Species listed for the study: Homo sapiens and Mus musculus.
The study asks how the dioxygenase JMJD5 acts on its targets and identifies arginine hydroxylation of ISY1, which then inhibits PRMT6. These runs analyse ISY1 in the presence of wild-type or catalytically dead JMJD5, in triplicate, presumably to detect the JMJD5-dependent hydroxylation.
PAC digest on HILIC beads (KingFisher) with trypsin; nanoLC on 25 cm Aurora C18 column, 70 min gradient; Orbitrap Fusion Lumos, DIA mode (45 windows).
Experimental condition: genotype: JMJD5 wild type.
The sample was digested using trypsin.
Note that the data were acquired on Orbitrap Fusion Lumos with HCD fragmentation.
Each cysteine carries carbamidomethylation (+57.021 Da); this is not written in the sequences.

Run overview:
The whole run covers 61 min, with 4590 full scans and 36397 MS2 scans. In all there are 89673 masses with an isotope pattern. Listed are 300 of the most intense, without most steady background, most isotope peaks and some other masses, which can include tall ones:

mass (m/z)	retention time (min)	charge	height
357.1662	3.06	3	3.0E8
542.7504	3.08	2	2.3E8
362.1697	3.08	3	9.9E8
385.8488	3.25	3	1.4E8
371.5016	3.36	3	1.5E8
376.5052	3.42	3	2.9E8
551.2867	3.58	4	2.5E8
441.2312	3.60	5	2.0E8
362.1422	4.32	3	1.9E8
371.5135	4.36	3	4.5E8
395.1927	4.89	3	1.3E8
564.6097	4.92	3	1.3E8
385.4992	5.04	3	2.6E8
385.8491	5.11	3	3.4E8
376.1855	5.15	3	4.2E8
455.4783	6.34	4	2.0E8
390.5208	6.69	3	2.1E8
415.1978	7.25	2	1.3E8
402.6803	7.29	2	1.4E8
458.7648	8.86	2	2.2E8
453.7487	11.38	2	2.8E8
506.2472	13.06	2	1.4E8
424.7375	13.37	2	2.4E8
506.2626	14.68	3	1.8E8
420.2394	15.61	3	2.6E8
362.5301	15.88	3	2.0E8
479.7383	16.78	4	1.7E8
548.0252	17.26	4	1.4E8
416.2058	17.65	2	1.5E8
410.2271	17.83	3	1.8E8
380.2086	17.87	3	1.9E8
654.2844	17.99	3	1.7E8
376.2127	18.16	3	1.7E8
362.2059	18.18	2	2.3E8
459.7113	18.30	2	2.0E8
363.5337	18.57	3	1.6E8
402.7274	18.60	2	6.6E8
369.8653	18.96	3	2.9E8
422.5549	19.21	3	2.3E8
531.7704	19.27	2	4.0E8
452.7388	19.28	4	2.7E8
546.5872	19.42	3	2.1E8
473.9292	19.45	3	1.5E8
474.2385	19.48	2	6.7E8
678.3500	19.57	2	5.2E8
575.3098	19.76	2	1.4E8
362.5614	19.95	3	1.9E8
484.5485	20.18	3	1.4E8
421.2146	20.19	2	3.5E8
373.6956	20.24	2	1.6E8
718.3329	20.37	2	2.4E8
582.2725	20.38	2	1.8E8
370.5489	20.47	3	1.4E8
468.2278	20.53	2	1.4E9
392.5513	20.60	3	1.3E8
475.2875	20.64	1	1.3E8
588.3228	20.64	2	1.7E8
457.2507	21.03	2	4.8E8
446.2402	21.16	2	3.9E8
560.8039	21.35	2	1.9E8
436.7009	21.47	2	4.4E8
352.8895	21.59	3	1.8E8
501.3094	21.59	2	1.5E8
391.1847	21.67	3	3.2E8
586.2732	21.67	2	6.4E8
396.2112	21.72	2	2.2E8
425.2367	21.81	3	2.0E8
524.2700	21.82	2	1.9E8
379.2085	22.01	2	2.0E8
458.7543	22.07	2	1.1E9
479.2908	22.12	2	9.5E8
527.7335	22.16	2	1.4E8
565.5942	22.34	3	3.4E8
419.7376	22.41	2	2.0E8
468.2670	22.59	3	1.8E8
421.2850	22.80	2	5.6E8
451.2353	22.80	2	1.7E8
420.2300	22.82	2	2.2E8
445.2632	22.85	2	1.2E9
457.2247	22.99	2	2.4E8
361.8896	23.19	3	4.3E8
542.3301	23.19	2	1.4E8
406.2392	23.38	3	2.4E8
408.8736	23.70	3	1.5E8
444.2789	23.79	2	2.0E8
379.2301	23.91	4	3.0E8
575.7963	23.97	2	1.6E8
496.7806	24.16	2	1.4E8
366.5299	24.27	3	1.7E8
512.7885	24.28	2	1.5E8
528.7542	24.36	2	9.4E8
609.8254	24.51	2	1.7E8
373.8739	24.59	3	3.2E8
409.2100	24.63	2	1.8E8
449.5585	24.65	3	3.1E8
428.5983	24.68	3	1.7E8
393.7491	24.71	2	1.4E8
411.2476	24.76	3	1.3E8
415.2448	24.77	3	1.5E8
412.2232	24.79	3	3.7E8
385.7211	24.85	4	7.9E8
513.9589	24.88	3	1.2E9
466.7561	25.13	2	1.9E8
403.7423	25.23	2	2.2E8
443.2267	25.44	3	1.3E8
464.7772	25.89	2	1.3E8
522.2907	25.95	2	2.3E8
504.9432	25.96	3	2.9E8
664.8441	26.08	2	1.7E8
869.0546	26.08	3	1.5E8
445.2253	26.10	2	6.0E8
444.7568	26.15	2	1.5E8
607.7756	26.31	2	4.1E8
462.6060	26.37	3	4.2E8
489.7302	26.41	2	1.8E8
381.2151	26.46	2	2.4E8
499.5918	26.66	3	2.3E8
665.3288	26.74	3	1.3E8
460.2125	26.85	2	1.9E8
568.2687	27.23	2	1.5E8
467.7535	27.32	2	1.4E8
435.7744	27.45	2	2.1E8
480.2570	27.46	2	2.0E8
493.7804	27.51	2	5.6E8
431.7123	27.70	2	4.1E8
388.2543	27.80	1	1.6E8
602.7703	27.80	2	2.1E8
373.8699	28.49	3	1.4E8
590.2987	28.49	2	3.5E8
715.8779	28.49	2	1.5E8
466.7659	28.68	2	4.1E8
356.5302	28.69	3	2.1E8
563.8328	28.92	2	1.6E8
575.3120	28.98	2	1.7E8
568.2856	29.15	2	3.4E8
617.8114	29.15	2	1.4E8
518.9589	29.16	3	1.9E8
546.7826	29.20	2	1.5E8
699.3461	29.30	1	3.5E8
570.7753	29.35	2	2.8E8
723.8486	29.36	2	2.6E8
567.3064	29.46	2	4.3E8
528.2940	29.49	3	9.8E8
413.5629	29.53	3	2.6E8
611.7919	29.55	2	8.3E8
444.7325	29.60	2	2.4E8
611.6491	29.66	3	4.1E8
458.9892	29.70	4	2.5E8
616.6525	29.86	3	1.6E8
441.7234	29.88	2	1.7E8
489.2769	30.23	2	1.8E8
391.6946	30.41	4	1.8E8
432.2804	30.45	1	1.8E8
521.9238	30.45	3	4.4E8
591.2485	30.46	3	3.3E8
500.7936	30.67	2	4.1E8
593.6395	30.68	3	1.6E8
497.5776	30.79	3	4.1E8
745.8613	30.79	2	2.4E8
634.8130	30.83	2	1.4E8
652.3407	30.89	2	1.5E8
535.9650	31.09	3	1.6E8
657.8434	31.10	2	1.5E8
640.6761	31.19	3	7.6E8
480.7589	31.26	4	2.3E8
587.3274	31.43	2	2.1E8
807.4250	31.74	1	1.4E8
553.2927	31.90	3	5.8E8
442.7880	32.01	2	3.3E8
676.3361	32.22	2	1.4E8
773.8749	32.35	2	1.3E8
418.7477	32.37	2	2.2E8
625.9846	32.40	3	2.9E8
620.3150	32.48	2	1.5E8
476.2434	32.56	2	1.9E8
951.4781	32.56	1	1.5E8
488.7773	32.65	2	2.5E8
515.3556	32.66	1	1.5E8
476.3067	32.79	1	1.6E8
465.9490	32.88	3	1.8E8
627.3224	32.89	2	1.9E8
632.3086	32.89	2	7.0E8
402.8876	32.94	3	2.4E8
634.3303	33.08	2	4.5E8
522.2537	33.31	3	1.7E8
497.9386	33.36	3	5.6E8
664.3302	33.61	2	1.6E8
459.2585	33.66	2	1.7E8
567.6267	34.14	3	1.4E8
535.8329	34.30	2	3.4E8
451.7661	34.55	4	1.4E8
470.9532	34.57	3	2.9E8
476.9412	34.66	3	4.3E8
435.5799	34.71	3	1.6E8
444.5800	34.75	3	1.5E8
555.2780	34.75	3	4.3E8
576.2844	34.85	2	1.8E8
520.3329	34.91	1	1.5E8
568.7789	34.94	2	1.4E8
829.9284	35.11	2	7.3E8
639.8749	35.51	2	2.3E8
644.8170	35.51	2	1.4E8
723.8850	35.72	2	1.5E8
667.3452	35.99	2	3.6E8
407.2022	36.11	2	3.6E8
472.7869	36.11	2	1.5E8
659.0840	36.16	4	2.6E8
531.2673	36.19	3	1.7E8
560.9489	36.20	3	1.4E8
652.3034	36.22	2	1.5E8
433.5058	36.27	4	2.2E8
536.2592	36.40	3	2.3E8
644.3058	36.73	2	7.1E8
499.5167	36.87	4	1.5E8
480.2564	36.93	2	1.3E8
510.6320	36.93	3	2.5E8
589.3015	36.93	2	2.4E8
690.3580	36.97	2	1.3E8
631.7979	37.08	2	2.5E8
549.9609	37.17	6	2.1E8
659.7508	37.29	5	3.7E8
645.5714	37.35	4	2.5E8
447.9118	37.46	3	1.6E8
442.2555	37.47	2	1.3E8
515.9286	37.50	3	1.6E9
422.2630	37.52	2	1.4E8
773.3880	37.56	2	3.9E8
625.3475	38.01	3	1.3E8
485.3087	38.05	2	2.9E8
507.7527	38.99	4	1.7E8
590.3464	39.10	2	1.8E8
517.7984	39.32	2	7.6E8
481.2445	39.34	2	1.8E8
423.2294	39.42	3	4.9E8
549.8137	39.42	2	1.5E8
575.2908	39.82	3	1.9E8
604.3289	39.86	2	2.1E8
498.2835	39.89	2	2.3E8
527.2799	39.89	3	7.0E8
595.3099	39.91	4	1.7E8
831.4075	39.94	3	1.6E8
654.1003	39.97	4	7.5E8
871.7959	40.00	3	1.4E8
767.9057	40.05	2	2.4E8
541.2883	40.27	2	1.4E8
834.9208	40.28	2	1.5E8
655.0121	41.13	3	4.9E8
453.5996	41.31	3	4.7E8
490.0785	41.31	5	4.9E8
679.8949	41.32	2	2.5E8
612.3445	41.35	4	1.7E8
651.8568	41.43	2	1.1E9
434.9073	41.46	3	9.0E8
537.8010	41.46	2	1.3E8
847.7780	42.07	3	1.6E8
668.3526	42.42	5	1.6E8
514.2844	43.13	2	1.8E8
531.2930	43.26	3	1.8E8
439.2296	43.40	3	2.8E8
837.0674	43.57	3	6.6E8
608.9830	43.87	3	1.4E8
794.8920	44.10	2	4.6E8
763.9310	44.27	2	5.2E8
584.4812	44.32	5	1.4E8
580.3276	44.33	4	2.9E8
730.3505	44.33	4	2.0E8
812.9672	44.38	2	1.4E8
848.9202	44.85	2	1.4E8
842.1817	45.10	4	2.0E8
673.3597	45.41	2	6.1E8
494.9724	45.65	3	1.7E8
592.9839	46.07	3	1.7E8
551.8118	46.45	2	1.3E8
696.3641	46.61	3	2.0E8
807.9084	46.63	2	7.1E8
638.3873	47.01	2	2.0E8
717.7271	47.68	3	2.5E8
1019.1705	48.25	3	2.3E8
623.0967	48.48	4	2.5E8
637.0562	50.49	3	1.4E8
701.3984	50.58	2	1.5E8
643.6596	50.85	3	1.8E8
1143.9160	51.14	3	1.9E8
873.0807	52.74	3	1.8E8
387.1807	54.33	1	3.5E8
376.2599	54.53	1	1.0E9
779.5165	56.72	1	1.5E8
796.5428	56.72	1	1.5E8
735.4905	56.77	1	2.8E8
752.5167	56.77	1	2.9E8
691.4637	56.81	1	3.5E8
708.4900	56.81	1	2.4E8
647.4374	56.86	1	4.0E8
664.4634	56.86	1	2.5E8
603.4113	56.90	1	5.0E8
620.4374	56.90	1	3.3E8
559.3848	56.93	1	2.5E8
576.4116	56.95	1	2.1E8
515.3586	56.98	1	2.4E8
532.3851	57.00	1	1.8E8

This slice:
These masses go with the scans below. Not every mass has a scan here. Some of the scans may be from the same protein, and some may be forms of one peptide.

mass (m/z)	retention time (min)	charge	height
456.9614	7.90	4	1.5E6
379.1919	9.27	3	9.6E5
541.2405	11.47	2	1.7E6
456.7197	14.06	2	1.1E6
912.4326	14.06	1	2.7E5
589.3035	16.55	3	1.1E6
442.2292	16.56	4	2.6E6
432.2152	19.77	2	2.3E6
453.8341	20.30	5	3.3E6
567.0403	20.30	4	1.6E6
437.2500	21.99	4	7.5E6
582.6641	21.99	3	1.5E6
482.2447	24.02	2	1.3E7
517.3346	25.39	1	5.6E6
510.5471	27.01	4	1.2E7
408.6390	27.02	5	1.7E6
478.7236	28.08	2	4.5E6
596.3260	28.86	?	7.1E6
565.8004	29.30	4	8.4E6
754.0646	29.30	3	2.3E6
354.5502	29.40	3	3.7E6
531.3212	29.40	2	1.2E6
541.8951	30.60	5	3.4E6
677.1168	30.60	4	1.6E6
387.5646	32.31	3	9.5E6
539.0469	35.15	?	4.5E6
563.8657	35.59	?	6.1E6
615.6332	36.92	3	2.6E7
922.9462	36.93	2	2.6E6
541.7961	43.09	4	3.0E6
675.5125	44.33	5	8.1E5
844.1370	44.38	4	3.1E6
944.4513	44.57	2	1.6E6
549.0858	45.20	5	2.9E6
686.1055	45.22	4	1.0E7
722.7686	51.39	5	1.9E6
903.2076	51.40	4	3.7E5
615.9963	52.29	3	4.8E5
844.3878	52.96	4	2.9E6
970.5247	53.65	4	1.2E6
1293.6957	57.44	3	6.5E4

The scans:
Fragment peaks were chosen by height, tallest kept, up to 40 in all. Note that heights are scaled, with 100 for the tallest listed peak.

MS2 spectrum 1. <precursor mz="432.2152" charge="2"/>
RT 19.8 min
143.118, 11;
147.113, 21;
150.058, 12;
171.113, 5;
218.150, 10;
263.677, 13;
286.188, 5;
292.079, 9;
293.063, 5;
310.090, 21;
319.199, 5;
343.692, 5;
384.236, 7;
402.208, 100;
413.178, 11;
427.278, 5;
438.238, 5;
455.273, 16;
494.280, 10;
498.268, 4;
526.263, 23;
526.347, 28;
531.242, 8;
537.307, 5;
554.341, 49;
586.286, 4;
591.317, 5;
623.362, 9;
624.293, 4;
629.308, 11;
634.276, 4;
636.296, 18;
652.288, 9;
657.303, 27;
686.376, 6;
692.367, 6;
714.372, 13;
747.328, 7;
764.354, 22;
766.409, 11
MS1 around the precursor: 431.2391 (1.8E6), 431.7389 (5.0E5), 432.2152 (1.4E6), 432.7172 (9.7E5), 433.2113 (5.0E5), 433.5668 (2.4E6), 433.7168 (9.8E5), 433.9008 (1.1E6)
Likeliest peptide: VQRAVCM (0.99)
Source protein: Tubulin alpha-1B chain (TUBA1B, P68363) (or a close relative)
Fragment annotation: 150.06 = y1 | 292.08 = y2-H2O | 310.09 = y2 | 384.24 = b3 | 427.28 = a4 | 455.27 = b4 | 526.35 = a5 | 554.34 = b5 | 636.30 = y5 | 686.38 = a6 | 714.37 = b6 | 747.33 = y6-NH3 | 764.35 = y6

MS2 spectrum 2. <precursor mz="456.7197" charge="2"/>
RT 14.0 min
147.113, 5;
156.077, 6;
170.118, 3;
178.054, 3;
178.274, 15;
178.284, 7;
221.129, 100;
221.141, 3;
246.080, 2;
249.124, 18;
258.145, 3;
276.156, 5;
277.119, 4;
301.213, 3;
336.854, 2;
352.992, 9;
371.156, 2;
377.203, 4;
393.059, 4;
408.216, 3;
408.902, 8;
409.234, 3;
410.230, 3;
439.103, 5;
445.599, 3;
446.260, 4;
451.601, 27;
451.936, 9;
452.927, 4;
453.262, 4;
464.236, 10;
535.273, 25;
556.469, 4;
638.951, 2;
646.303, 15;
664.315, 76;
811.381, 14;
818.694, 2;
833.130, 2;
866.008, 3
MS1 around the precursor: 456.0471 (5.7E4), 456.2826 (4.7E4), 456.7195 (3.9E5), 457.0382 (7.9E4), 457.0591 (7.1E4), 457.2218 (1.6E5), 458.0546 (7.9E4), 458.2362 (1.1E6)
Likeliest peptide: TFEASTEK (0.99)
Source protein: Syntaxin-binding protein 4 (STXBP4, Q6ZWJ1)
Fragment annotation: 147.11 = y1 | 221.13 = a2 | 249.12 = b2 | 258.15 = y2-H2O | 276.16 = y2 | 277.12 = int FE | 377.20 = y3 | 464.24 = y4 | 535.27 = y5 | 646.30 = y6-H2O | 664.32 = y6 | 811.38 = y7

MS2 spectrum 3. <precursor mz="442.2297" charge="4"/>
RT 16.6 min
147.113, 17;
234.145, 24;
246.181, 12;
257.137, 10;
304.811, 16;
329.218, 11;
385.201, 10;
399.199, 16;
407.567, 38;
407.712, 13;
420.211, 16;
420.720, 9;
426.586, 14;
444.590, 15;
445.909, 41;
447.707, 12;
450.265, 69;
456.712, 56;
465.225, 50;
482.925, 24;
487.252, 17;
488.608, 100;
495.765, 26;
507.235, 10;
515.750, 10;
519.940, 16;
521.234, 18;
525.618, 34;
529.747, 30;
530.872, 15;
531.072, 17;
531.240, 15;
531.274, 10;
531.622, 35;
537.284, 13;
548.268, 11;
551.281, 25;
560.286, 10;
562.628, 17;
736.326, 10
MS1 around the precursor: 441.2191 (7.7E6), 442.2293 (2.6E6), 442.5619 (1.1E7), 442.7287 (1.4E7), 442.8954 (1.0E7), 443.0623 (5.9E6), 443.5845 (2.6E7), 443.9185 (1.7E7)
Likeliest peptide: EQHQALRQQVQADSK (0.90)
Source protein: Syntaxin-binding protein 4 (STXBP4, Q6ZWJ1)
Fragment annotation: 147.11 = y1 | 234.15 = y2 | 420.21 = y4 | 487.25 = b8-H2O++ | 531.24 = y5-NH3 | 548.27 = y5 | 551.28 = b9-H2O++ | 560.29 = b9++

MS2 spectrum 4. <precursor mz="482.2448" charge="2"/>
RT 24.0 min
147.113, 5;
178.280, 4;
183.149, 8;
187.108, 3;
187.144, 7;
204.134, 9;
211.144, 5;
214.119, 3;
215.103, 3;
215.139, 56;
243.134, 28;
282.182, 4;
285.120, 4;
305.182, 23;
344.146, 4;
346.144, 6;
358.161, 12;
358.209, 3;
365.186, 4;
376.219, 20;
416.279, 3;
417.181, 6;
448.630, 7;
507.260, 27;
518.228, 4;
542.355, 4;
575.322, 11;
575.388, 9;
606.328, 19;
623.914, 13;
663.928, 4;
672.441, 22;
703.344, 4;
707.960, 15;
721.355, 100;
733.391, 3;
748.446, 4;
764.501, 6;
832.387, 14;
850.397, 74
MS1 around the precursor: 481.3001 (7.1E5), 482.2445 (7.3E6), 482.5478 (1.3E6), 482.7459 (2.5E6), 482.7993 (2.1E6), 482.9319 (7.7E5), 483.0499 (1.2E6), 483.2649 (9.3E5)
Likeliest peptide: IEDVMATGK (0.99)
Source protein: Isoform 3 of Kinesin-like protein KIF1B (KIF1B, O60333-3)
Fragment annotation: 147.11 = y1 | 187.11 = y2-NH3 | 204.13 = y2 | 215.10 = int DV | 215.14 = a2 | 243.13 = b2 | 305.18 = y3 | 344.15 = int EDV | 346.14 = int DVM | 358.16 = b3 | 358.21 = y4-H2O | 376.22 = y4 | 417.18 = int DVMA | 507.26 = y5 | 606.33 = y6 | 703.34 = y7-H2O | 721.36 = y7 | 832.39 = y8-H2O | 850.40 = y8

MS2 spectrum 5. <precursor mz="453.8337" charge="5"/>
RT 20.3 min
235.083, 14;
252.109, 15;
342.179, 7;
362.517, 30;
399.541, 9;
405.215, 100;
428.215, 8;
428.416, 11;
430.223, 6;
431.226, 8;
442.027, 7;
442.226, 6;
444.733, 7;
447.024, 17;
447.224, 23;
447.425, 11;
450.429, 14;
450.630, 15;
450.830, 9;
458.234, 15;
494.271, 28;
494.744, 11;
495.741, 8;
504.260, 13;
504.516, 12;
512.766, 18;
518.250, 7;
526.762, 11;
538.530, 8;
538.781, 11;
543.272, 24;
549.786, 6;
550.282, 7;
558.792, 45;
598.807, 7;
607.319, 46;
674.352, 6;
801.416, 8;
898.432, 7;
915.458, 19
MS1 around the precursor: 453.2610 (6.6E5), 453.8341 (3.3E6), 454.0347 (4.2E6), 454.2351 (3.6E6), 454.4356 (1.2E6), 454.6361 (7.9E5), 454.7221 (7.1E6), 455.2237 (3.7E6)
Likeliest peptide: NHVFRFNHPEQARAEREK (0.90)
Source protein: Isoform 3 of Kinesin-like protein KIF1B (KIF1B, O60333-3) (or a close relative)
Fragment annotation: 235.08 = b2-NH3 | 252.11 = b2 | 405.22 = y10+++ | 450.43 = parent-NH3^5 | 450.63 = parent-NH3^5 13C | 450.83 = parent-NH3^5 13C2 | 458.23 = b7++ | 494.27 = y8++ | 518.25 = b8-NH3++ | 526.76 = b8++ | 549.79 = y9-H2O++ | 550.28 = y9-NH3++ | 558.79 = y9++ | 598.81 = y10-NH3++ | 607.32 = y10++ | 801.42 = b6 | 898.43 = b7-NH3 | 915.46 = b7

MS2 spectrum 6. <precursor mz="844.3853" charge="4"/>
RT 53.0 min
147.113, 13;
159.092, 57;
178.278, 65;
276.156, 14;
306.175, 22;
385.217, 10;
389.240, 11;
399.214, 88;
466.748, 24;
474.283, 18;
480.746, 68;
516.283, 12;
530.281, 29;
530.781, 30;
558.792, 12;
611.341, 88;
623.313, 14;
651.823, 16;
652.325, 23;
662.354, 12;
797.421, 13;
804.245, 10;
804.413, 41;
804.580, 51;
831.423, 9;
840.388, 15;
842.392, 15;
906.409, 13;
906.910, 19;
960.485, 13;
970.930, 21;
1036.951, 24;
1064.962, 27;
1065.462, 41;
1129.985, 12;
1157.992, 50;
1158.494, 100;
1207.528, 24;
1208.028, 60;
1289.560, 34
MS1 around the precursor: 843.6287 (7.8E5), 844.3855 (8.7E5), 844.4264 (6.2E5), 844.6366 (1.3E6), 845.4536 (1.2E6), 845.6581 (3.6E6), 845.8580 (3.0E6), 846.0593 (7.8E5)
Likeliest peptide: RAFVHWYVGEGMEEGEFSEAREDMAALEK picked at isotope +1 (0.65)
Source protein: Tubulin alpha-1B chain (TUBA1B, P68363) (or a close relative), if the peptide is right
Fragment annotation: 147.11 = y1 | 159.09 = Imm-W | 276.16 = y2 | 306.18 = b5++ | 389.24 = y3 | 399.21 = b6++ | 474.28 = b4 | 480.75 = b7++ | 530.28 = b8++ | 530.78 = b8++ 13C | 558.79 = b9++ | 611.34 = b5 | 623.31 = b10++ | 651.82 = b11++ | 652.33 = b11++ 13C | 662.35 = y6 | 797.42 = b6 | 960.49 = b7 | 970.93 = y17++ | 1064.96 = y19++ | 1065.46 = y19++ 13C | 1157.99 = y21++ | 1158.49 = y21++ 13C | 1207.53 = y22++ | 1208.03 = y22++ 13C

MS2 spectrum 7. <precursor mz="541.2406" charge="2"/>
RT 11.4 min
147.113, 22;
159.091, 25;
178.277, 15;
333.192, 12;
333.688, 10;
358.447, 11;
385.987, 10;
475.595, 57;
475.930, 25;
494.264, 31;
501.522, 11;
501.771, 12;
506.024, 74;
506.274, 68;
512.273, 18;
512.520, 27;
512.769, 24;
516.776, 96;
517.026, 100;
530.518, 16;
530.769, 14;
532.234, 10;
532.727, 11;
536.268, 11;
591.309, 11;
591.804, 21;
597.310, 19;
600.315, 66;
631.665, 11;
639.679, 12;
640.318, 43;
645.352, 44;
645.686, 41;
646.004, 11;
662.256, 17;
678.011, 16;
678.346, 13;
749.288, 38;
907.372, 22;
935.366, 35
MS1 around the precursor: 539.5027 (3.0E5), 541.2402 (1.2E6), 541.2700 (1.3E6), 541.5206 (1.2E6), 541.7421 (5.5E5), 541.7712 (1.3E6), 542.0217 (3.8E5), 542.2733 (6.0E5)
Likeliest peptide: RSCEESWK (0.90)
Source protein: Isoform 3 of Kinesin-like protein KIF1B (KIF1B, O60333-3) (or a close relative)
Fragment annotation: 147.11 = y1 | 159.09 = Imm-W | 333.19 = y2 | 532.23 = parent-H2O++ | 532.73 = parent-NH3++ | 662.26 = b5 | 749.29 = b6 | 907.37 = a7 | 935.37 = b7

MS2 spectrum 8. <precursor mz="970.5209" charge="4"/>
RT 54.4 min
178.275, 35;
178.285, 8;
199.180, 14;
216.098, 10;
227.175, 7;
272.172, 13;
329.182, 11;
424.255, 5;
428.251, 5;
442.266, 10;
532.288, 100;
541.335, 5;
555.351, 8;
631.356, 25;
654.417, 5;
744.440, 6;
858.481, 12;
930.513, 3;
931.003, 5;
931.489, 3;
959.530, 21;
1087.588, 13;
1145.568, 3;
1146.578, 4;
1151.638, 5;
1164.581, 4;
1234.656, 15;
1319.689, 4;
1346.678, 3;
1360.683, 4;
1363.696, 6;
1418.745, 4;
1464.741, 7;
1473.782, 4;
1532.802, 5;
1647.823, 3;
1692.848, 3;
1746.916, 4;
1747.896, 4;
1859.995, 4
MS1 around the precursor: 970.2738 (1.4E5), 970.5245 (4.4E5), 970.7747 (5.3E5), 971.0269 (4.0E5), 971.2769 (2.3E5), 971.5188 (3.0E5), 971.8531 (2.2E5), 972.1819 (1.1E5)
Likeliest peptide: LISQIVSSITASLRFDGALNVDLTEFQTNLVPYPR picked at isotope +1 (0.40); or LISQIVSSITASLRFDGALN[+0.9840]VDLTEFQTNLVPYPR (0.30); or LISQIVSSITASLR[+0.9840]FDGALNVDLTEFQTNLVPYPR (0.15)
Source protein: Tubulin alpha-1B chain (TUBA1B, P68363) (or a close relative)
Fragment annotation, assuming the first: 199.18 = a2 | 216.10 = int SQ | 227.18 = b2 | 272.17 = y2 | 329.18 = int ISQ | 424.26 = b4-H2O | 428.25 = int SQIV | 442.27 = b4 | 532.29 = y4 | 555.35 = b5 | 631.36 = y5 | 654.42 = b6 | 744.44 = y6 | 858.48 = y7 | 930.51 = b18++ | 959.53 = y8 | 1087.59 = y9 | 1234.66 = y10 | 1346.68 = y11-NH3 | 1363.70 = y11 | 1418.75 = y25++ | 1464.74 = y12 | 1692.85 = y14

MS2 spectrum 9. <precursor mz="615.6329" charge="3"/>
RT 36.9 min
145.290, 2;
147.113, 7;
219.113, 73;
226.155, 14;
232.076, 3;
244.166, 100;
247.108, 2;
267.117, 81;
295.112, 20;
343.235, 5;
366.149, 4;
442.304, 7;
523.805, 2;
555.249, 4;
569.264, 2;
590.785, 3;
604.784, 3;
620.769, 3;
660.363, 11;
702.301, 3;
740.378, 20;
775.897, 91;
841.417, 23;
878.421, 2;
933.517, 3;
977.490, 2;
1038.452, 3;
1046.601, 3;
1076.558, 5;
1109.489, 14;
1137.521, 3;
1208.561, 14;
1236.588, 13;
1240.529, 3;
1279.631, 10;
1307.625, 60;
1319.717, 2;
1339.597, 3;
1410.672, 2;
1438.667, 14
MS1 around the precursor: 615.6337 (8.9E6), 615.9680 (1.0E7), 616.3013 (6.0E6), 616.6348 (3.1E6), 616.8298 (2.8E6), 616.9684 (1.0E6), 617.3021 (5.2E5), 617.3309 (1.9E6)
Likeliest peptide: YMACCLLYRGDVVPK (0.99)
Source protein: Tubulin alpha-1B chain (TUBA1B, P68363) (or a close relative)
Fragment annotation: 147.11 = y1 | 226.16 = y2-H2O | 232.08 = int AC | 244.17 = y2 | 267.12 = a2 | 295.11 = b2 | 343.24 = y3 | 366.15 = b3 | 442.30 = y4 | 523.81 = y9++ | 660.36 = y11++ | 702.30 = b11++ | 740.38 = y12++ | 775.90 = y13++ | 841.42 = y14++ | 933.52 = y8 | 1046.60 = y9 | 1319.72 = y11

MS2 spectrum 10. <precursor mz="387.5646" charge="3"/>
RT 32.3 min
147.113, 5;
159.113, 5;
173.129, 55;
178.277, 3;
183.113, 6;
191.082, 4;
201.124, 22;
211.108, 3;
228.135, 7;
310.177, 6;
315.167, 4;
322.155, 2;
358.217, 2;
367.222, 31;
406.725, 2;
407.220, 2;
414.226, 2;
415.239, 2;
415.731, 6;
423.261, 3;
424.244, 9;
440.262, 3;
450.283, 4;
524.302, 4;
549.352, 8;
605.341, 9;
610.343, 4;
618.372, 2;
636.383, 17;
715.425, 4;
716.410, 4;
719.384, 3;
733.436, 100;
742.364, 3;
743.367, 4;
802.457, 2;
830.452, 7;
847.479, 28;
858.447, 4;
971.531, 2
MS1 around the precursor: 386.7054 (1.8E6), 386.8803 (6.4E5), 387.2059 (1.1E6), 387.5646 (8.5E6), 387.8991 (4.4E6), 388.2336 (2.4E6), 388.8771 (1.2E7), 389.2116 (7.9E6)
Likeliest peptide: ISLNPSVRFK (0.99)
Source protein: Syntaxin-binding protein 4 (STXBP4, Q6ZWJ1)
Fragment annotation: 147.11 = y1 | 173.13 = a2 | 183.11 = b2-H2O | 201.12 = b2 | 228.14 = int LN | 315.17 = int SLN | 358.22 = y6-H2O++ | 367.22 = y6++ | 415.24 = y7-H2O++ | 415.73 = y7-NH3++ | 424.24 = y7++ | 440.26 = int PSVR | 450.28 = y3 | 524.30 = y9++ | 549.35 = y4 | 618.37 = y5-H2O | 636.38 = y5 | 715.43 = y6-H2O | 716.41 = y6-NH3 | 733.44 = y6 | 830.45 = y7-NH3 | 847.48 = y7

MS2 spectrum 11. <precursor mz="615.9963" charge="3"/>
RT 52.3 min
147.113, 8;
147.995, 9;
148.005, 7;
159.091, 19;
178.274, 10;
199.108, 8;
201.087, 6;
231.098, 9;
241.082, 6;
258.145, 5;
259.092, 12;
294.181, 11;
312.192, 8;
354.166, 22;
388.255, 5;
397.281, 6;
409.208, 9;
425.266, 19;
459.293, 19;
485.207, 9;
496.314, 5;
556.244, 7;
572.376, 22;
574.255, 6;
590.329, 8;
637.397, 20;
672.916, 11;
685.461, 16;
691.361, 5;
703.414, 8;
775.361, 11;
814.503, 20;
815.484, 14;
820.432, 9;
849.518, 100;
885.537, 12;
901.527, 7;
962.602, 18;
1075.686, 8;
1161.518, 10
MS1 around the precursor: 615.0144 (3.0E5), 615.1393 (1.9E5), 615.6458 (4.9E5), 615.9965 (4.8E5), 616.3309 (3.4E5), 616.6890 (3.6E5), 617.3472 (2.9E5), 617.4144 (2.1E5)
Likeliest peptide: FPQTATEWAEILALQK (0.99)
Source protein: Protein Aster-A (GRAMD1A, Q96CP6)
Fragment annotation: 147.11 = y1 | 159.09 = Imm-W | 258.15 = y2-NH3 | 388.26 = y3 | 459.29 = y4 | 572.38 = y5 | 685.46 = y6 | 775.36 = b7 | 814.50 = y7 | 885.54 = y8 | 1161.52 = b10
Likely co-fragmented peptide: EELMAPTLLPELHLLK/3 at m/z 616.35, with 259.09 = b2 | 574.26 = b5 | 849.52 = y7 | 962.60 = y8 | 1075.69 = y9

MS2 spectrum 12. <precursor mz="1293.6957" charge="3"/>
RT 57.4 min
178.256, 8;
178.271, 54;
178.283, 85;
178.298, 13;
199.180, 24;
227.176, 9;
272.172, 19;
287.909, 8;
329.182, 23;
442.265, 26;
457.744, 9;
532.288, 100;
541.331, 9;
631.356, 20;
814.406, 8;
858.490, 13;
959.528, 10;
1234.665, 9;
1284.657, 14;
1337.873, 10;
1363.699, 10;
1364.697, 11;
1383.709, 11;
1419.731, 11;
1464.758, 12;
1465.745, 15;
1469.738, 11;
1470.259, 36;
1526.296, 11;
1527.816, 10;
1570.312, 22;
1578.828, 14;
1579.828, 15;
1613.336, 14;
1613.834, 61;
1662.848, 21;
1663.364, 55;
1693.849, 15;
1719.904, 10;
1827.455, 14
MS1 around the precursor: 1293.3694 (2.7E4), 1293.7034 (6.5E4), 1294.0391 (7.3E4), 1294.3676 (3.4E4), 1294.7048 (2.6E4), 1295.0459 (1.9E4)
Likeliest peptide: LISQIVSSITASLRFDGALNVDLTEFQ[+0.9840]TNLVPYPR (0.30); or LISQIVSSITASLRFDGALN[+0.9840]VDLTEFQTNLVPYPR (0.15)
Positional isomers that this scan does not fully resolve.
Source protein: Tubulin alpha-1B chain (TUBA1B, P68363) (or a close relative), if the peptide is right
Fragment annotation, assuming the first: 199.18 = a2 | 227.18 = b2 | 272.17 = y2 | 329.18 = int ISQ | 442.27 = b4 | 532.29 = y4 | 631.36 = y5 | 858.49 = y7 | 959.53 = y8 | 1364.70 = y11 | 1383.71 = y24++ | 1465.75 = y12 | 1469.74 = y26++ | 1526.30 = y27++ | 1578.83 = y13 | 1579.83 = y13 13C | 1613.34 = y29++ | 1662.85 = y30++ | 1693.85 = y14

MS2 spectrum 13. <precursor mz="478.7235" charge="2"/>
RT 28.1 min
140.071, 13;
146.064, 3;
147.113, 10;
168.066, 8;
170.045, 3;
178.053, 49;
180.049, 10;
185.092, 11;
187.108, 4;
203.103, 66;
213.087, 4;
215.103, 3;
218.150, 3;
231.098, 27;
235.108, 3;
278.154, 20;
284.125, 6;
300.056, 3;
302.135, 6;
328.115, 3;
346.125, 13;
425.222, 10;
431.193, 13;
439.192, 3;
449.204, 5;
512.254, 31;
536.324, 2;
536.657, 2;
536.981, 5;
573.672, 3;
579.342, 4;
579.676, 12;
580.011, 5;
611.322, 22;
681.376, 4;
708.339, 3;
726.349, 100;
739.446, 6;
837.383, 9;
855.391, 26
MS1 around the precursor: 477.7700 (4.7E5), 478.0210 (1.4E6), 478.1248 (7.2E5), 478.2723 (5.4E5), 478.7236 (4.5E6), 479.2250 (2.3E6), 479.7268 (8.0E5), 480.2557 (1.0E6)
Likeliest peptide: TEDVSFMK (0.99)
Source protein: E3 ubiquitin-protein ligase TRIM8 (TRIM8, Q9BZR9)
Fragment annotation: 147.11 = y1 | 187.11 = int VS | 203.10 = a2 | 213.09 = b2-H2O | 215.10 = int DV | 231.10 = b2 | 235.11 = int SF | 278.15 = y2 | 284.13 = int DVS-H2O | 302.14 = int DVS | 328.12 = b3-H2O | 346.13 = b3 | 425.22 = y3 | 449.20 = int DVSF | 512.25 = y4 | 611.32 = y5 | 708.34 = y6-H2O | 726.35 = y6 | 837.38 = y7-H2O | 855.39 = y7

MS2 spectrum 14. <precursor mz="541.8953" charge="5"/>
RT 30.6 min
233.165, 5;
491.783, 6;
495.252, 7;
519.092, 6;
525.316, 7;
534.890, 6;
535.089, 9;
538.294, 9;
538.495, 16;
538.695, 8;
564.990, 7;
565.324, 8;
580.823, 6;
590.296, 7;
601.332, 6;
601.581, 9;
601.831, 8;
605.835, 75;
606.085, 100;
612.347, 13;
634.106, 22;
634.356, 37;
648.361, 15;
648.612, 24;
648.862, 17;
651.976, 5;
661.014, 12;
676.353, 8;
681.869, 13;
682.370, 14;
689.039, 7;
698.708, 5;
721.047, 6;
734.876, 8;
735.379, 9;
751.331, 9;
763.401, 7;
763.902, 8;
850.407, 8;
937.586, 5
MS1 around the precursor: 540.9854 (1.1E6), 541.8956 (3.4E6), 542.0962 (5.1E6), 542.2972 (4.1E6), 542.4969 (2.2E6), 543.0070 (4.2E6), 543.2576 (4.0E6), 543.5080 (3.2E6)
Likeliest peptide: DGITRVGQADAERRQDIVLSGAHIK (0.90)
Source protein: Isoform 3 of Kinesin-like protein KIF1B (KIF1B, O60333-3) (or a close relative)
Fragment annotation: 525.32 = y5 | 538.29 = parent-H2O^5 | 538.50 = parent-NH3^5 | 538.70 = parent-NH3^5 13C | 564.99 = y15+++ | 565.32 = y15+++ 13C | 590.30 = b16+++ | 612.35 = y6 | 661.01 = b18+++ | 698.71 = b19+++ | 763.40 = b14++ | 763.90 = b14++ 13C | 937.59 = y9

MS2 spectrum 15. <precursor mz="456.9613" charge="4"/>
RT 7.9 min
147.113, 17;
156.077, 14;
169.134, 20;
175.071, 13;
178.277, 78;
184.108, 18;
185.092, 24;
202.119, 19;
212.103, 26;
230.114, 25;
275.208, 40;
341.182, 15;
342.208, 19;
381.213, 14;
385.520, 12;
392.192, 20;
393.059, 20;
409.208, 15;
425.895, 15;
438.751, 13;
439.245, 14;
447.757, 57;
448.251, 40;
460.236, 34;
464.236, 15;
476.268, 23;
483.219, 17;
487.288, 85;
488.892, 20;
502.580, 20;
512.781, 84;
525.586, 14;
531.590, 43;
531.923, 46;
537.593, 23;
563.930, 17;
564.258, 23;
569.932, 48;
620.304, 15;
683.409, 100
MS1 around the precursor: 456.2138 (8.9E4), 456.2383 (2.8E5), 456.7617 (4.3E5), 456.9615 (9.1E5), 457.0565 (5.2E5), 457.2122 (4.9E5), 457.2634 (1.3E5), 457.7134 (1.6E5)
Likeliest peptide: no peptide assigned

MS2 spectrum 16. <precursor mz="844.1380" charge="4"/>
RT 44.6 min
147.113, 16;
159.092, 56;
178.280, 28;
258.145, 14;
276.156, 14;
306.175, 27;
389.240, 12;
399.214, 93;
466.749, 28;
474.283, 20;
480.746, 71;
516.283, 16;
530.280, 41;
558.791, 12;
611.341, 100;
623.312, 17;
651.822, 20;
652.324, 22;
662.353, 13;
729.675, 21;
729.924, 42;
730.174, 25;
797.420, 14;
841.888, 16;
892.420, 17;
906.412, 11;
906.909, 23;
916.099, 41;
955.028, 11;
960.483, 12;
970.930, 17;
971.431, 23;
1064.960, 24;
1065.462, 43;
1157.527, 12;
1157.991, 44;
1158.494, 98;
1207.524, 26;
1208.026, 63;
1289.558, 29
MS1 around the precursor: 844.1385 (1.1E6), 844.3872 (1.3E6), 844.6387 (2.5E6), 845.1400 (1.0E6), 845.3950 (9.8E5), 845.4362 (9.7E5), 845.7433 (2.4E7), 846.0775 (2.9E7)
Likeliest peptide: RAFVHWYVGEGMEEGEFSEAREDMAALEK (0.99)
Source protein: Tubulin alpha-1B chain (TUBA1B, P68363) (or a close relative)
Fragment annotation: 147.11 = y1 | 159.09 = Imm-W | 258.15 = y2-H2O | 276.16 = y2 | 306.18 = b5++ | 389.24 = y3 | 399.21 = b6++ | 474.28 = b4 | 480.75 = b7++ | 530.28 = b8++ | 558.79 = b9++ | 611.34 = b5 | 623.31 = b10++ | 651.82 = b11++ | 652.32 = b11++ 13C | 662.35 = y6 | 797.42 = b6 | 841.89 = y15++ | 960.48 = b7 | 970.93 = y17++ | 971.43 = y17++ 13C | 1064.96 = y19++ | 1065.46 = y19++ 13C | 1157.99 = y21++ | 1158.49 = y21++ 13C | 1207.52 = y22++ | 1208.03 = y22++ 13C

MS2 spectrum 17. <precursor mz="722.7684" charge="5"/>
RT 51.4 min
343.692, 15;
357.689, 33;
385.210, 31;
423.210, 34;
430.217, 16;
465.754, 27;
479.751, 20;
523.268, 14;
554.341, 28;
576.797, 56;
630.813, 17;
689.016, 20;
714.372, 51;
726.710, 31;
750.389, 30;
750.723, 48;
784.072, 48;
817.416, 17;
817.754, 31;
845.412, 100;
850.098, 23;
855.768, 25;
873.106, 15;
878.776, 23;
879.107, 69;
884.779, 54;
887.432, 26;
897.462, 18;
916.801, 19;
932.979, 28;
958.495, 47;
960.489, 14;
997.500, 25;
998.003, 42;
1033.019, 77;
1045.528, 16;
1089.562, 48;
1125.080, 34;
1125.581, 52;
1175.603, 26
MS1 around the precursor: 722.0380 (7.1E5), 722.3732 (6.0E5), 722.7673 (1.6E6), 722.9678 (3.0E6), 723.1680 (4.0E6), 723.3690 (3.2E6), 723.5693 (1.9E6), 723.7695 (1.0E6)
Likeliest peptide: VQRAVCMLSNTTAIAEAWARLDHKFDLMYAK (0.99)
Source protein: Tubulin alpha-1B chain (TUBA1B, P68363) (or a close relative)
Fragment annotation: 357.69 = b6++ | 385.21 = int AIAE | 423.21 = b7++ | 479.75 = b8++ | 523.27 = b9++ | 554.34 = b5 | 576.80 = y9++ | 630.81 = b11++ | 689.02 = y17+++ | 714.37 = b6 | 726.71 = y18+++ | 750.39 = y19+++ | 750.72 = y19+++ 13C | 784.07 = y20+++ | 817.42 = a7 | 817.75 = y21+++ | 845.41 = b7 | 855.77 = y22+++ | 884.78 = y23+++ | 887.43 = y7 | 897.46 = y14++ | 932.98 = y15++ | 958.50 = b8 | 997.50 = y16++ | 998.00 = y16++ 13C | 1033.02 = y17++ | 1045.53 = b9 | 1089.56 = y18++ | 1125.08 = y19++ | 1125.58 = y19++ 13C | 1175.60 = y20++

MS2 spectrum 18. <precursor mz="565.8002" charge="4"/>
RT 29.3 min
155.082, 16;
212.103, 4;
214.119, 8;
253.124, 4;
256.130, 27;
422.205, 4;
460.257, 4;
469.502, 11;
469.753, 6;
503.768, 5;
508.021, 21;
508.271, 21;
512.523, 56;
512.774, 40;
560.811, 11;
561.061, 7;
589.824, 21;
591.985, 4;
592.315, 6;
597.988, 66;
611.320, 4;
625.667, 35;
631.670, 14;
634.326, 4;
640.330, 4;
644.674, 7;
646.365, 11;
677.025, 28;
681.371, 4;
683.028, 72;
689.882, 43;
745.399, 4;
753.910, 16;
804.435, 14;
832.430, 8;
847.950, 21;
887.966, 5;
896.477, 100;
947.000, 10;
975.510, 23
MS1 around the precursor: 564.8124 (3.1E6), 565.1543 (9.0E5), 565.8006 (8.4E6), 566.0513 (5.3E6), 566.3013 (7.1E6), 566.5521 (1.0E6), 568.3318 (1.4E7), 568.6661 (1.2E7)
Likeliest peptide: GGVPGTPSTQSLGSRNFIRNSK (0.90)
Source protein: Protein Aster-A (GRAMD1A, Q96CP6)
Fragment annotation: 155.08 = int PG | 214.12 = b3 | 256.13 = int PGT | 460.26 = y12+++ | 512.52 = y19++++ | 512.77 = y19++++ 13C | 589.82 = y10++ | 597.99 = y16+++ | 631.67 = y17+++ | 646.37 = y11++ | 681.37 = y12-NH3++ | 683.03 = y19+++ | 689.88 = y12++ | 745.40 = y13-NH3++ | 753.91 = y13++ | 804.44 = y14++ | 847.95 = y15++ | 887.97 = y16-NH3++ | 896.48 = y16++ | 947.00 = y17++ | 975.51 = y18++

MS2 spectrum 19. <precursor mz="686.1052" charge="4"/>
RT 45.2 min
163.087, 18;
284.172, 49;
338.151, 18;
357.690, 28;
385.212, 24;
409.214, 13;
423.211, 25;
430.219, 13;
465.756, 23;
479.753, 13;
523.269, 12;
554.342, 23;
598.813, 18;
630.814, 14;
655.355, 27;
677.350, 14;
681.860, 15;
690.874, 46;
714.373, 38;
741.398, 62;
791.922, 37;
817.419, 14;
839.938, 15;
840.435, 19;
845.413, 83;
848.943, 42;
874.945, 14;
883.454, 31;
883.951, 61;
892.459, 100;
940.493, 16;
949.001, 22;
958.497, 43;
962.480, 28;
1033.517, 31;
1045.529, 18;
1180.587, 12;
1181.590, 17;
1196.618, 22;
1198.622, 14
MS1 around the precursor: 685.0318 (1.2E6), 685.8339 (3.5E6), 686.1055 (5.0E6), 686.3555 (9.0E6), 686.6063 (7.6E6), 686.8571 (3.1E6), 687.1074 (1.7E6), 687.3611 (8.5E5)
Against scan 17, this peptide measures about 868.41 Da lighter. Shared peaks include scan 17's b6++, b7, b7++, b8, b8++, b9, b9++ and b11++. Shifted by that mass, divided by the ion's charge: scan 17's y17++ to 598.81 (y10++ here), y18++ to 655.36 (y11++ here), y19++ to 690.87 (y12++ here), y20++ to 741.40 (y13++ here).
Likeliest peptide: VQRAVCMLSNTTAIAEAWARLDHK (0.90)
Source protein: Tubulin alpha-1B chain (TUBA1B, P68363) (or a close relative)
Fragment annotation: 284.17 = y2 | 357.69 = b6++ | 385.21 = int AIAE | 423.21 = b7++ | 479.75 = b8++ | 523.27 = b9++ | 554.34 = b5 | 598.81 = y10++ | 630.81 = b11++ | 655.36 = y11++ | 690.87 = y12++ | 714.37 = b6 | 741.40 = y13++ | 791.92 = y14++ | 817.42 = a7 | 839.94 = y15-H2O++ | 840.44 = y15-NH3++ | 845.41 = b7 | 848.94 = y15++ | 883.45 = y16-H2O++ | 883.95 = y16-NH3++ | 892.46 = y16++ | 940.49 = b8-H2O | 949.00 = y17++ | 958.50 = b8 | 1045.53 = b9 | 1196.62 = y10

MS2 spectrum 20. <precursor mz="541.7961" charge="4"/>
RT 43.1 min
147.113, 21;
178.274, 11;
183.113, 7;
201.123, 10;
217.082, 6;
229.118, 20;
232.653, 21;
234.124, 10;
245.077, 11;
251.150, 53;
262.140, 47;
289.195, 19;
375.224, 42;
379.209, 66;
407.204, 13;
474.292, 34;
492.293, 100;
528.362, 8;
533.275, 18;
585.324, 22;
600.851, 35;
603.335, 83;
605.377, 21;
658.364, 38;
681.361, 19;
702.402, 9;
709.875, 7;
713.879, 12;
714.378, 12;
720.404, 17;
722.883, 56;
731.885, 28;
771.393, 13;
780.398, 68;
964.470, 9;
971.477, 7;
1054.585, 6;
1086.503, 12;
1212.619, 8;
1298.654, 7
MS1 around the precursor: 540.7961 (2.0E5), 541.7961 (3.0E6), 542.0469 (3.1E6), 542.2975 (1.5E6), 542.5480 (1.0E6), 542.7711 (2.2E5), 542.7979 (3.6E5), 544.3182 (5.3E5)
Likeliest peptide: LHQLLDEDLRQTVEVLDK (0.99)
Source protein: E3 ubiquitin-protein ligase TRIM8 (TRIM8, Q9BZR9)
Fragment annotation: 147.11 = y1 | 183.11 = int TV-H2O | 201.12 = int TV | 217.08 = int DE-CO | 229.12 = int LD | 245.08 = int DE | 251.15 = b2 | 262.14 = y2 | 375.22 = y3 | 379.21 = b3 | 474.29 = y4 | 492.29 = b4 | 585.32 = y5-H2O | 600.85 = y10++ | 603.34 = y5 | 605.38 = b5 | 658.36 = y11++ | 681.36 = b11++ | 702.40 = y6 | 713.88 = y12-H2O++ | 714.38 = y12-NH3++ | 720.40 = b6 | 722.88 = y12++ | 731.89 = b12++ | 771.39 = y13-H2O++ | 780.40 = y13++ | 964.47 = b8

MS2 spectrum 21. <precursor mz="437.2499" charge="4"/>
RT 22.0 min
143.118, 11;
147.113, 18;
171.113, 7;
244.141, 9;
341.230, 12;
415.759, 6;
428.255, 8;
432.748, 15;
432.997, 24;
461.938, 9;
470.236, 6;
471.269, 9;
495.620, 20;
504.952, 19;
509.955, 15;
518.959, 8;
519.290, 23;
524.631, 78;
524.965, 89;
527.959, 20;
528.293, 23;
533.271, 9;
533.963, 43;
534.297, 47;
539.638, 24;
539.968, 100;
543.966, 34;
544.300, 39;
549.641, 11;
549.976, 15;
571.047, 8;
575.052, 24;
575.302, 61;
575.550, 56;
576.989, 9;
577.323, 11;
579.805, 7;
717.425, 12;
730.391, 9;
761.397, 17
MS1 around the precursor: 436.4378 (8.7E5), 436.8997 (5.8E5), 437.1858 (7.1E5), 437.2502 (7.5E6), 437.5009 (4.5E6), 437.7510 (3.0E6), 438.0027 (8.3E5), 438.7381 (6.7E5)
Likeliest peptide: VAVRVRPFNSRETSK (0.99)
Source protein: Isoform 3 of Kinesin-like protein KIF1B (KIF1B, O60333-3) (or a close relative)
Fragment annotation: 143.12 = a2 | 147.11 = y1 | 171.11 = b2 | 341.23 = b6++ | 428.26 = b11+++ | 432.75 = parent-H2O++++ | 433.00 = parent-NH3++++ | 471.27 = b12+++ | 504.95 = b13+++ | 533.27 = y9++ | 533.96 = b14+++ | 534.30 = b14+++ 13C | 549.64 = y14+++ | 549.98 = y14+++ 13C | 730.39 = y12-NH3++

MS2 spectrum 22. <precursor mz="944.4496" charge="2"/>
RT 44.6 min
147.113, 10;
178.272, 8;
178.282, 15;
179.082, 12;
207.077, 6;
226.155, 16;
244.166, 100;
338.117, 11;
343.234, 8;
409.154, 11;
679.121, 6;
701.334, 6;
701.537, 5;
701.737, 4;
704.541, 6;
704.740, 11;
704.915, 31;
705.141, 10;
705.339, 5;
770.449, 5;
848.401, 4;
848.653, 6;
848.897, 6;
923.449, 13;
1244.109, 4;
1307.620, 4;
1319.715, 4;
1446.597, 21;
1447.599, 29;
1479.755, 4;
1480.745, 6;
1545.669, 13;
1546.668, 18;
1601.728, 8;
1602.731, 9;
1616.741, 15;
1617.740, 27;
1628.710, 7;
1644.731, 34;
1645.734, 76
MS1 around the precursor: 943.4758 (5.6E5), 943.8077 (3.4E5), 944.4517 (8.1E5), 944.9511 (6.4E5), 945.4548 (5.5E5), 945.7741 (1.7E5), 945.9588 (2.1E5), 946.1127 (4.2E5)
Against scan 9, the neutral mass is about 43.01 Da heavier. Shared peaks include that scan's y1, y2, y3 and y11. Moved by the same mass: scan 9's b2 to 338.12, b3 to 409.15.
Likeliest peptide: [+43.0058]-YMACCLLYRGDVVPK (0.90)
Source protein: Tubulin alpha-1B chain (TUBA1B, P68363) (or a close relative)
Fragment annotation: 147.11 = y1 | 179.08 = a1 | 207.08 = b1 | 226.16 = y2-H2O | 244.17 = y2 | 338.12 = b2 | 343.23 = y3 | 409.15 = b3 | 770.45 = y7 | 1319.72 = y11 | 1446.60 = b11 | 1447.60 = b11 13C | 1479.76 = y12 | 1545.67 = b12 | 1546.67 = b12 13C | 1616.74 = a13 | 1617.74 = a13 13C | 1644.73 = b13

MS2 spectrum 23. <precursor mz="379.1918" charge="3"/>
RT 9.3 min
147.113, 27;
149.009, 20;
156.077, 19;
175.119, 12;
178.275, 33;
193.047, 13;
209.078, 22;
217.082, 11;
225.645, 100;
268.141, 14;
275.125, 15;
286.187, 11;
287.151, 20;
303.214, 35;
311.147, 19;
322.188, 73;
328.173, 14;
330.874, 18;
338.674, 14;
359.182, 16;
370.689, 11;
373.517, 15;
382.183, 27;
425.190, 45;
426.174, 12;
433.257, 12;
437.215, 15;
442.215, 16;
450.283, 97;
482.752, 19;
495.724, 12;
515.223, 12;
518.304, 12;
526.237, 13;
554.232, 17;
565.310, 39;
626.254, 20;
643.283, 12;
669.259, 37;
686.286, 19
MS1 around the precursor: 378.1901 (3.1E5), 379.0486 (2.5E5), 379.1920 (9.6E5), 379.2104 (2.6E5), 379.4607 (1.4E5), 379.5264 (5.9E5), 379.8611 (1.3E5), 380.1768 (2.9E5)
Likeliest peptide: [+43.0058]-QRNEDFRK (0.85)
Source protein: Protein Aster-A (GRAMD1A, Q96CP6) (or a close relative)
Fragment annotation: 147.11 = y1 | 156.08 = b2-NH3++ | 225.65 = y3++ | 286.19 = y2-NH3 | 303.21 = y2 | 311.15 = b2-NH3 | 328.17 = b2 | 338.67 = y5-H2O++ | 373.52 = parent-NH3+++ | 425.19 = b3-NH3 | 433.26 = y3-NH3 | 442.22 = b3 | 450.28 = y3 | 482.75 = y7++ | 515.22 = int RNED | 554.23 = b4-NH3 | 565.31 = y4 | 669.26 = b5-NH3 | 686.29 = b5

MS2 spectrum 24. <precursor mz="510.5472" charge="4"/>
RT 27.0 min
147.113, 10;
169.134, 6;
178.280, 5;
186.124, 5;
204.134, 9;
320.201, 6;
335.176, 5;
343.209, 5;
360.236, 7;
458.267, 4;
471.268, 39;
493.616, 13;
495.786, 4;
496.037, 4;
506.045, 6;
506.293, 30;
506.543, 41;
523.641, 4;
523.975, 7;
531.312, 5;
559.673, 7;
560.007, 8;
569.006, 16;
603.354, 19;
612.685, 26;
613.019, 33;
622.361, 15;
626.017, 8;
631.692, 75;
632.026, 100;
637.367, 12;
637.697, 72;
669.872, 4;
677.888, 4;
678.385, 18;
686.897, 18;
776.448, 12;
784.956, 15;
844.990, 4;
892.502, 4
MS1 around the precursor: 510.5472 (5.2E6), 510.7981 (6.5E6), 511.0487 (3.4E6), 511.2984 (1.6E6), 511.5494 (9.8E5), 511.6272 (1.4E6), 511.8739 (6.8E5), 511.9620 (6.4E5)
Likeliest peptide: RVSQPVQLRSGNRIIMGK (0.99)
Source protein: Isoform 3 of Kinesin-like protein KIF1B (KIF1B, O60333-3) (or a close relative)
Fragment annotation: 147.11 = y1 | 186.12 = y2-H2O | 204.13 = y2 | 335.18 = y3 | 343.21 = b3 | 458.27 = y12+++ | 471.27 = b4 | 493.62 = b13+++ | 506.05 = parent-H2O++++ | 506.29 = parent-NH3++++ | 506.54 = parent-NH3++++ 13C | 523.64 = y14+++ | 523.98 = y14+++ 13C | 531.31 = b14+++ | 569.01 = b15+++ | 612.69 = b16+++ | 613.02 = b16+++ 13C | 631.69 = b17+++ | 632.03 = b17+++ 13C | 677.89 = y12-H2O++ | 678.39 = y12-NH3++ | 686.90 = y12++ | 776.45 = y14-NH3++ | 784.96 = y14++ | 892.50 = y16++

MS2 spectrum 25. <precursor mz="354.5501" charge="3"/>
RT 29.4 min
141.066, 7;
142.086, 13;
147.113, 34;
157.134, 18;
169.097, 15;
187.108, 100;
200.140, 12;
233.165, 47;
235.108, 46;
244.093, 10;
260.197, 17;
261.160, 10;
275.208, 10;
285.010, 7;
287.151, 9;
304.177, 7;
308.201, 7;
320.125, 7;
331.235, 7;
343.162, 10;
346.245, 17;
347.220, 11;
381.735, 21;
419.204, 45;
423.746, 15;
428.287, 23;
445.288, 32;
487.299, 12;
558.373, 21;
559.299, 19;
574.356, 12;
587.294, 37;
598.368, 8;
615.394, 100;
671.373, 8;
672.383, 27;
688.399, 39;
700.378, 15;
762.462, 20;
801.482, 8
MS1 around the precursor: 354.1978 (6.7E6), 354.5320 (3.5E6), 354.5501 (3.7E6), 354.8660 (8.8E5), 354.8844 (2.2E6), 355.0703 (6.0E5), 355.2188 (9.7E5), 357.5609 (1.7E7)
Likeliest peptide: LFLNEVAKK (0.99)
Source protein: E3 ubiquitin-protein ligase TRIM8 (TRIM8, Q9BZR9)
Fragment annotation: 147.11 = y1 | 233.17 = a2 | 261.16 = b2 | 275.21 = y2 | 343.16 = int NEV | 346.25 = y3 | 428.29 = y4-NH3 | 574.36 = y5 | 671.37 = y6-NH3 | 688.40 = y6 | 801.48 = y7
Likely co-fragmented peptide: LADFGLARAK/3 at m/z 354.54, with 445.29 = y4 | 558.37 = y5 | 615.39 = y6 | 762.46 = y7

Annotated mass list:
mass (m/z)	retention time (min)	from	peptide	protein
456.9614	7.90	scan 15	unassigned	-
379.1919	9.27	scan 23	[+43.0058]-QRNEDFRK	GRAMD1A (or a close relative)
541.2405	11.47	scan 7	RSCEESWK	KIF1B (or a close relative)
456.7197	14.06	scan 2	TFEASTEK	STXBP4
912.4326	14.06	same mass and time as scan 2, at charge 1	TFEASTEK	STXBP4
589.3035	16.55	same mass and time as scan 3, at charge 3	EQHQALRQQVQADSK	STXBP4
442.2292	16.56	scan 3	EQHQALRQQVQADSK	STXBP4
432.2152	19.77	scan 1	VQRAVCM	TUBA1B (or a close relative)
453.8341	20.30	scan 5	NHVFRFNHPEQARAEREK	KIF1B (or a close relative)
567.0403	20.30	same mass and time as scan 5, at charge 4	NHVFRFNHPEQARAEREK	KIF1B (or a close relative)
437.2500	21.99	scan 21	VAVRVRPFNSRETSK	KIF1B (or a close relative)
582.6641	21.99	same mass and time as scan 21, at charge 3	VAVRVRPFNSRETSK	KIF1B (or a close relative)
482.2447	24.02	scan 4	IEDVMATGK	KIF1B
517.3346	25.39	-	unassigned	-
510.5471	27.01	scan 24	RVSQPVQLRSGNRIIMGK	KIF1B (or a close relative)
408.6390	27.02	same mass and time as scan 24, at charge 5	RVSQPVQLRSGNRIIMGK	KIF1B (or a close relative)
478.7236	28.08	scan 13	TEDVSFMK	TRIM8
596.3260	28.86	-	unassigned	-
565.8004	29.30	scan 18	GGVPGTPSTQSLGSRNFIRNSK	GRAMD1A
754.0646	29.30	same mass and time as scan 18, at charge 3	GGVPGTPSTQSLGSRNFIRNSK	GRAMD1A
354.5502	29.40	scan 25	LFLNEVAKK	TRIM8
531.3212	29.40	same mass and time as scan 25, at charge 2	LFLNEVAKK	TRIM8
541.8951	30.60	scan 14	DGITRVGQADAERRQDIVLSGAHIK	KIF1B (or a close relative)
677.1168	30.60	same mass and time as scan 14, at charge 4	DGITRVGQADAERRQDIVLSGAHIK	KIF1B (or a close relative)
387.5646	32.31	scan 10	ISLNPSVRFK	STXBP4
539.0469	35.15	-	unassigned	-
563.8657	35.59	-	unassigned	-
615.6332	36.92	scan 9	YMACCLLYRGDVVPK	TUBA1B (or a close relative)
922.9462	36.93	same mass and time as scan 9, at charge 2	YMACCLLYRGDVVPK	TUBA1B (or a close relative)
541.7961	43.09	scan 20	LHQLLDEDLRQTVEVLDK	TRIM8
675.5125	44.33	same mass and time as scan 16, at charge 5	RAFVHWYVGEGMEEGEFSEAREDMAALEK	TUBA1B (or a close relative)
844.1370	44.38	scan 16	RAFVHWYVGEGMEEGEFSEAREDMAALEK	TUBA1B (or a close relative)
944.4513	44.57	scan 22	[+43.0058]-YMACCLLYRGDVVPK	TUBA1B (or a close relative)
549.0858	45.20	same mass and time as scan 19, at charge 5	VQRAVCMLSNTTAIAEAWARLDHK	TUBA1B (or a close relative)
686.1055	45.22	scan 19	VQRAVCMLSNTTAIAEAWARLDHK	TUBA1B (or a close relative)
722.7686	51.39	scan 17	VQRAVCMLSNTTAIAEAWARLDHKFDLMYAK	TUBA1B (or a close relative)
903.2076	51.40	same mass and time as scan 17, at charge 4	VQRAVCMLSNTTAIAEAWARLDHKFDLMYAK	TUBA1B (or a close relative)
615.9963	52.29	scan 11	FPQTATEWAEILALQK	GRAMD1A
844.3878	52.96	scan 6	RAFVHWYVGEGMEEGEFSEAREDMAALEK picked at isotope +1 (uncertain)	TUBA1B (or a close relative), if the peptide is right
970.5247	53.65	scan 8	LISQIVSSITASLRFDGALNVDLTEFQTNLVPYPR picked at isotope +1 (modification uncertain)	TUBA1B (or a close relative)
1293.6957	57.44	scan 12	LISQIVSSITASLRFDGALNVDLTEFQ[+0.9840]TNLVPYPR (only a guess)	TUBA1B (or a close relative), if the peptide is right

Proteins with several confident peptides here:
- Scans 1, 8, 9, 16, 17, 19 and 22: 6 peptides of Tubulin alpha-1B chain (TUBA1B, P68363). These scans cover residues 230-264, 312-326 and 371-430 of its 451 residues. Each could also come from a close relative. Scans 6 and 12 may belong here too.
- Scans 2, 3 and 10: 3 peptides of Syntaxin-binding protein 4 (STXBP4, Q6ZWJ1). These scans cover residues 207-216, 234-248 and 422-429 of its 553 residues.
- Scans 4, 5, 7, 14, 21 and 24: 6 peptides of Isoform 3 of Kinesin-like protein KIF1B (KIF1B, O60333-3). These scans cover residues 8-22, 507-531, 565-600, 672-679 and 803-811 of its 1153 residues. 5 of the peptides could also come from a close relative.
- Scans 11, 18 and 23: 3 peptides of Protein Aster-A (GRAMD1A, Q96CP6). These scans cover residues 52-73, 88-95 and 656-671 of its 724 residues. 1 of the peptides could also come from a close relative.
- Scans 13, 20 and 25: 3 peptides of E3 ubiquitin-protein ligase TRIM8 (TRIM8, Q9BZR9). These scans cover residues 239-256, 293-300 and 332-340 of its 551 residues.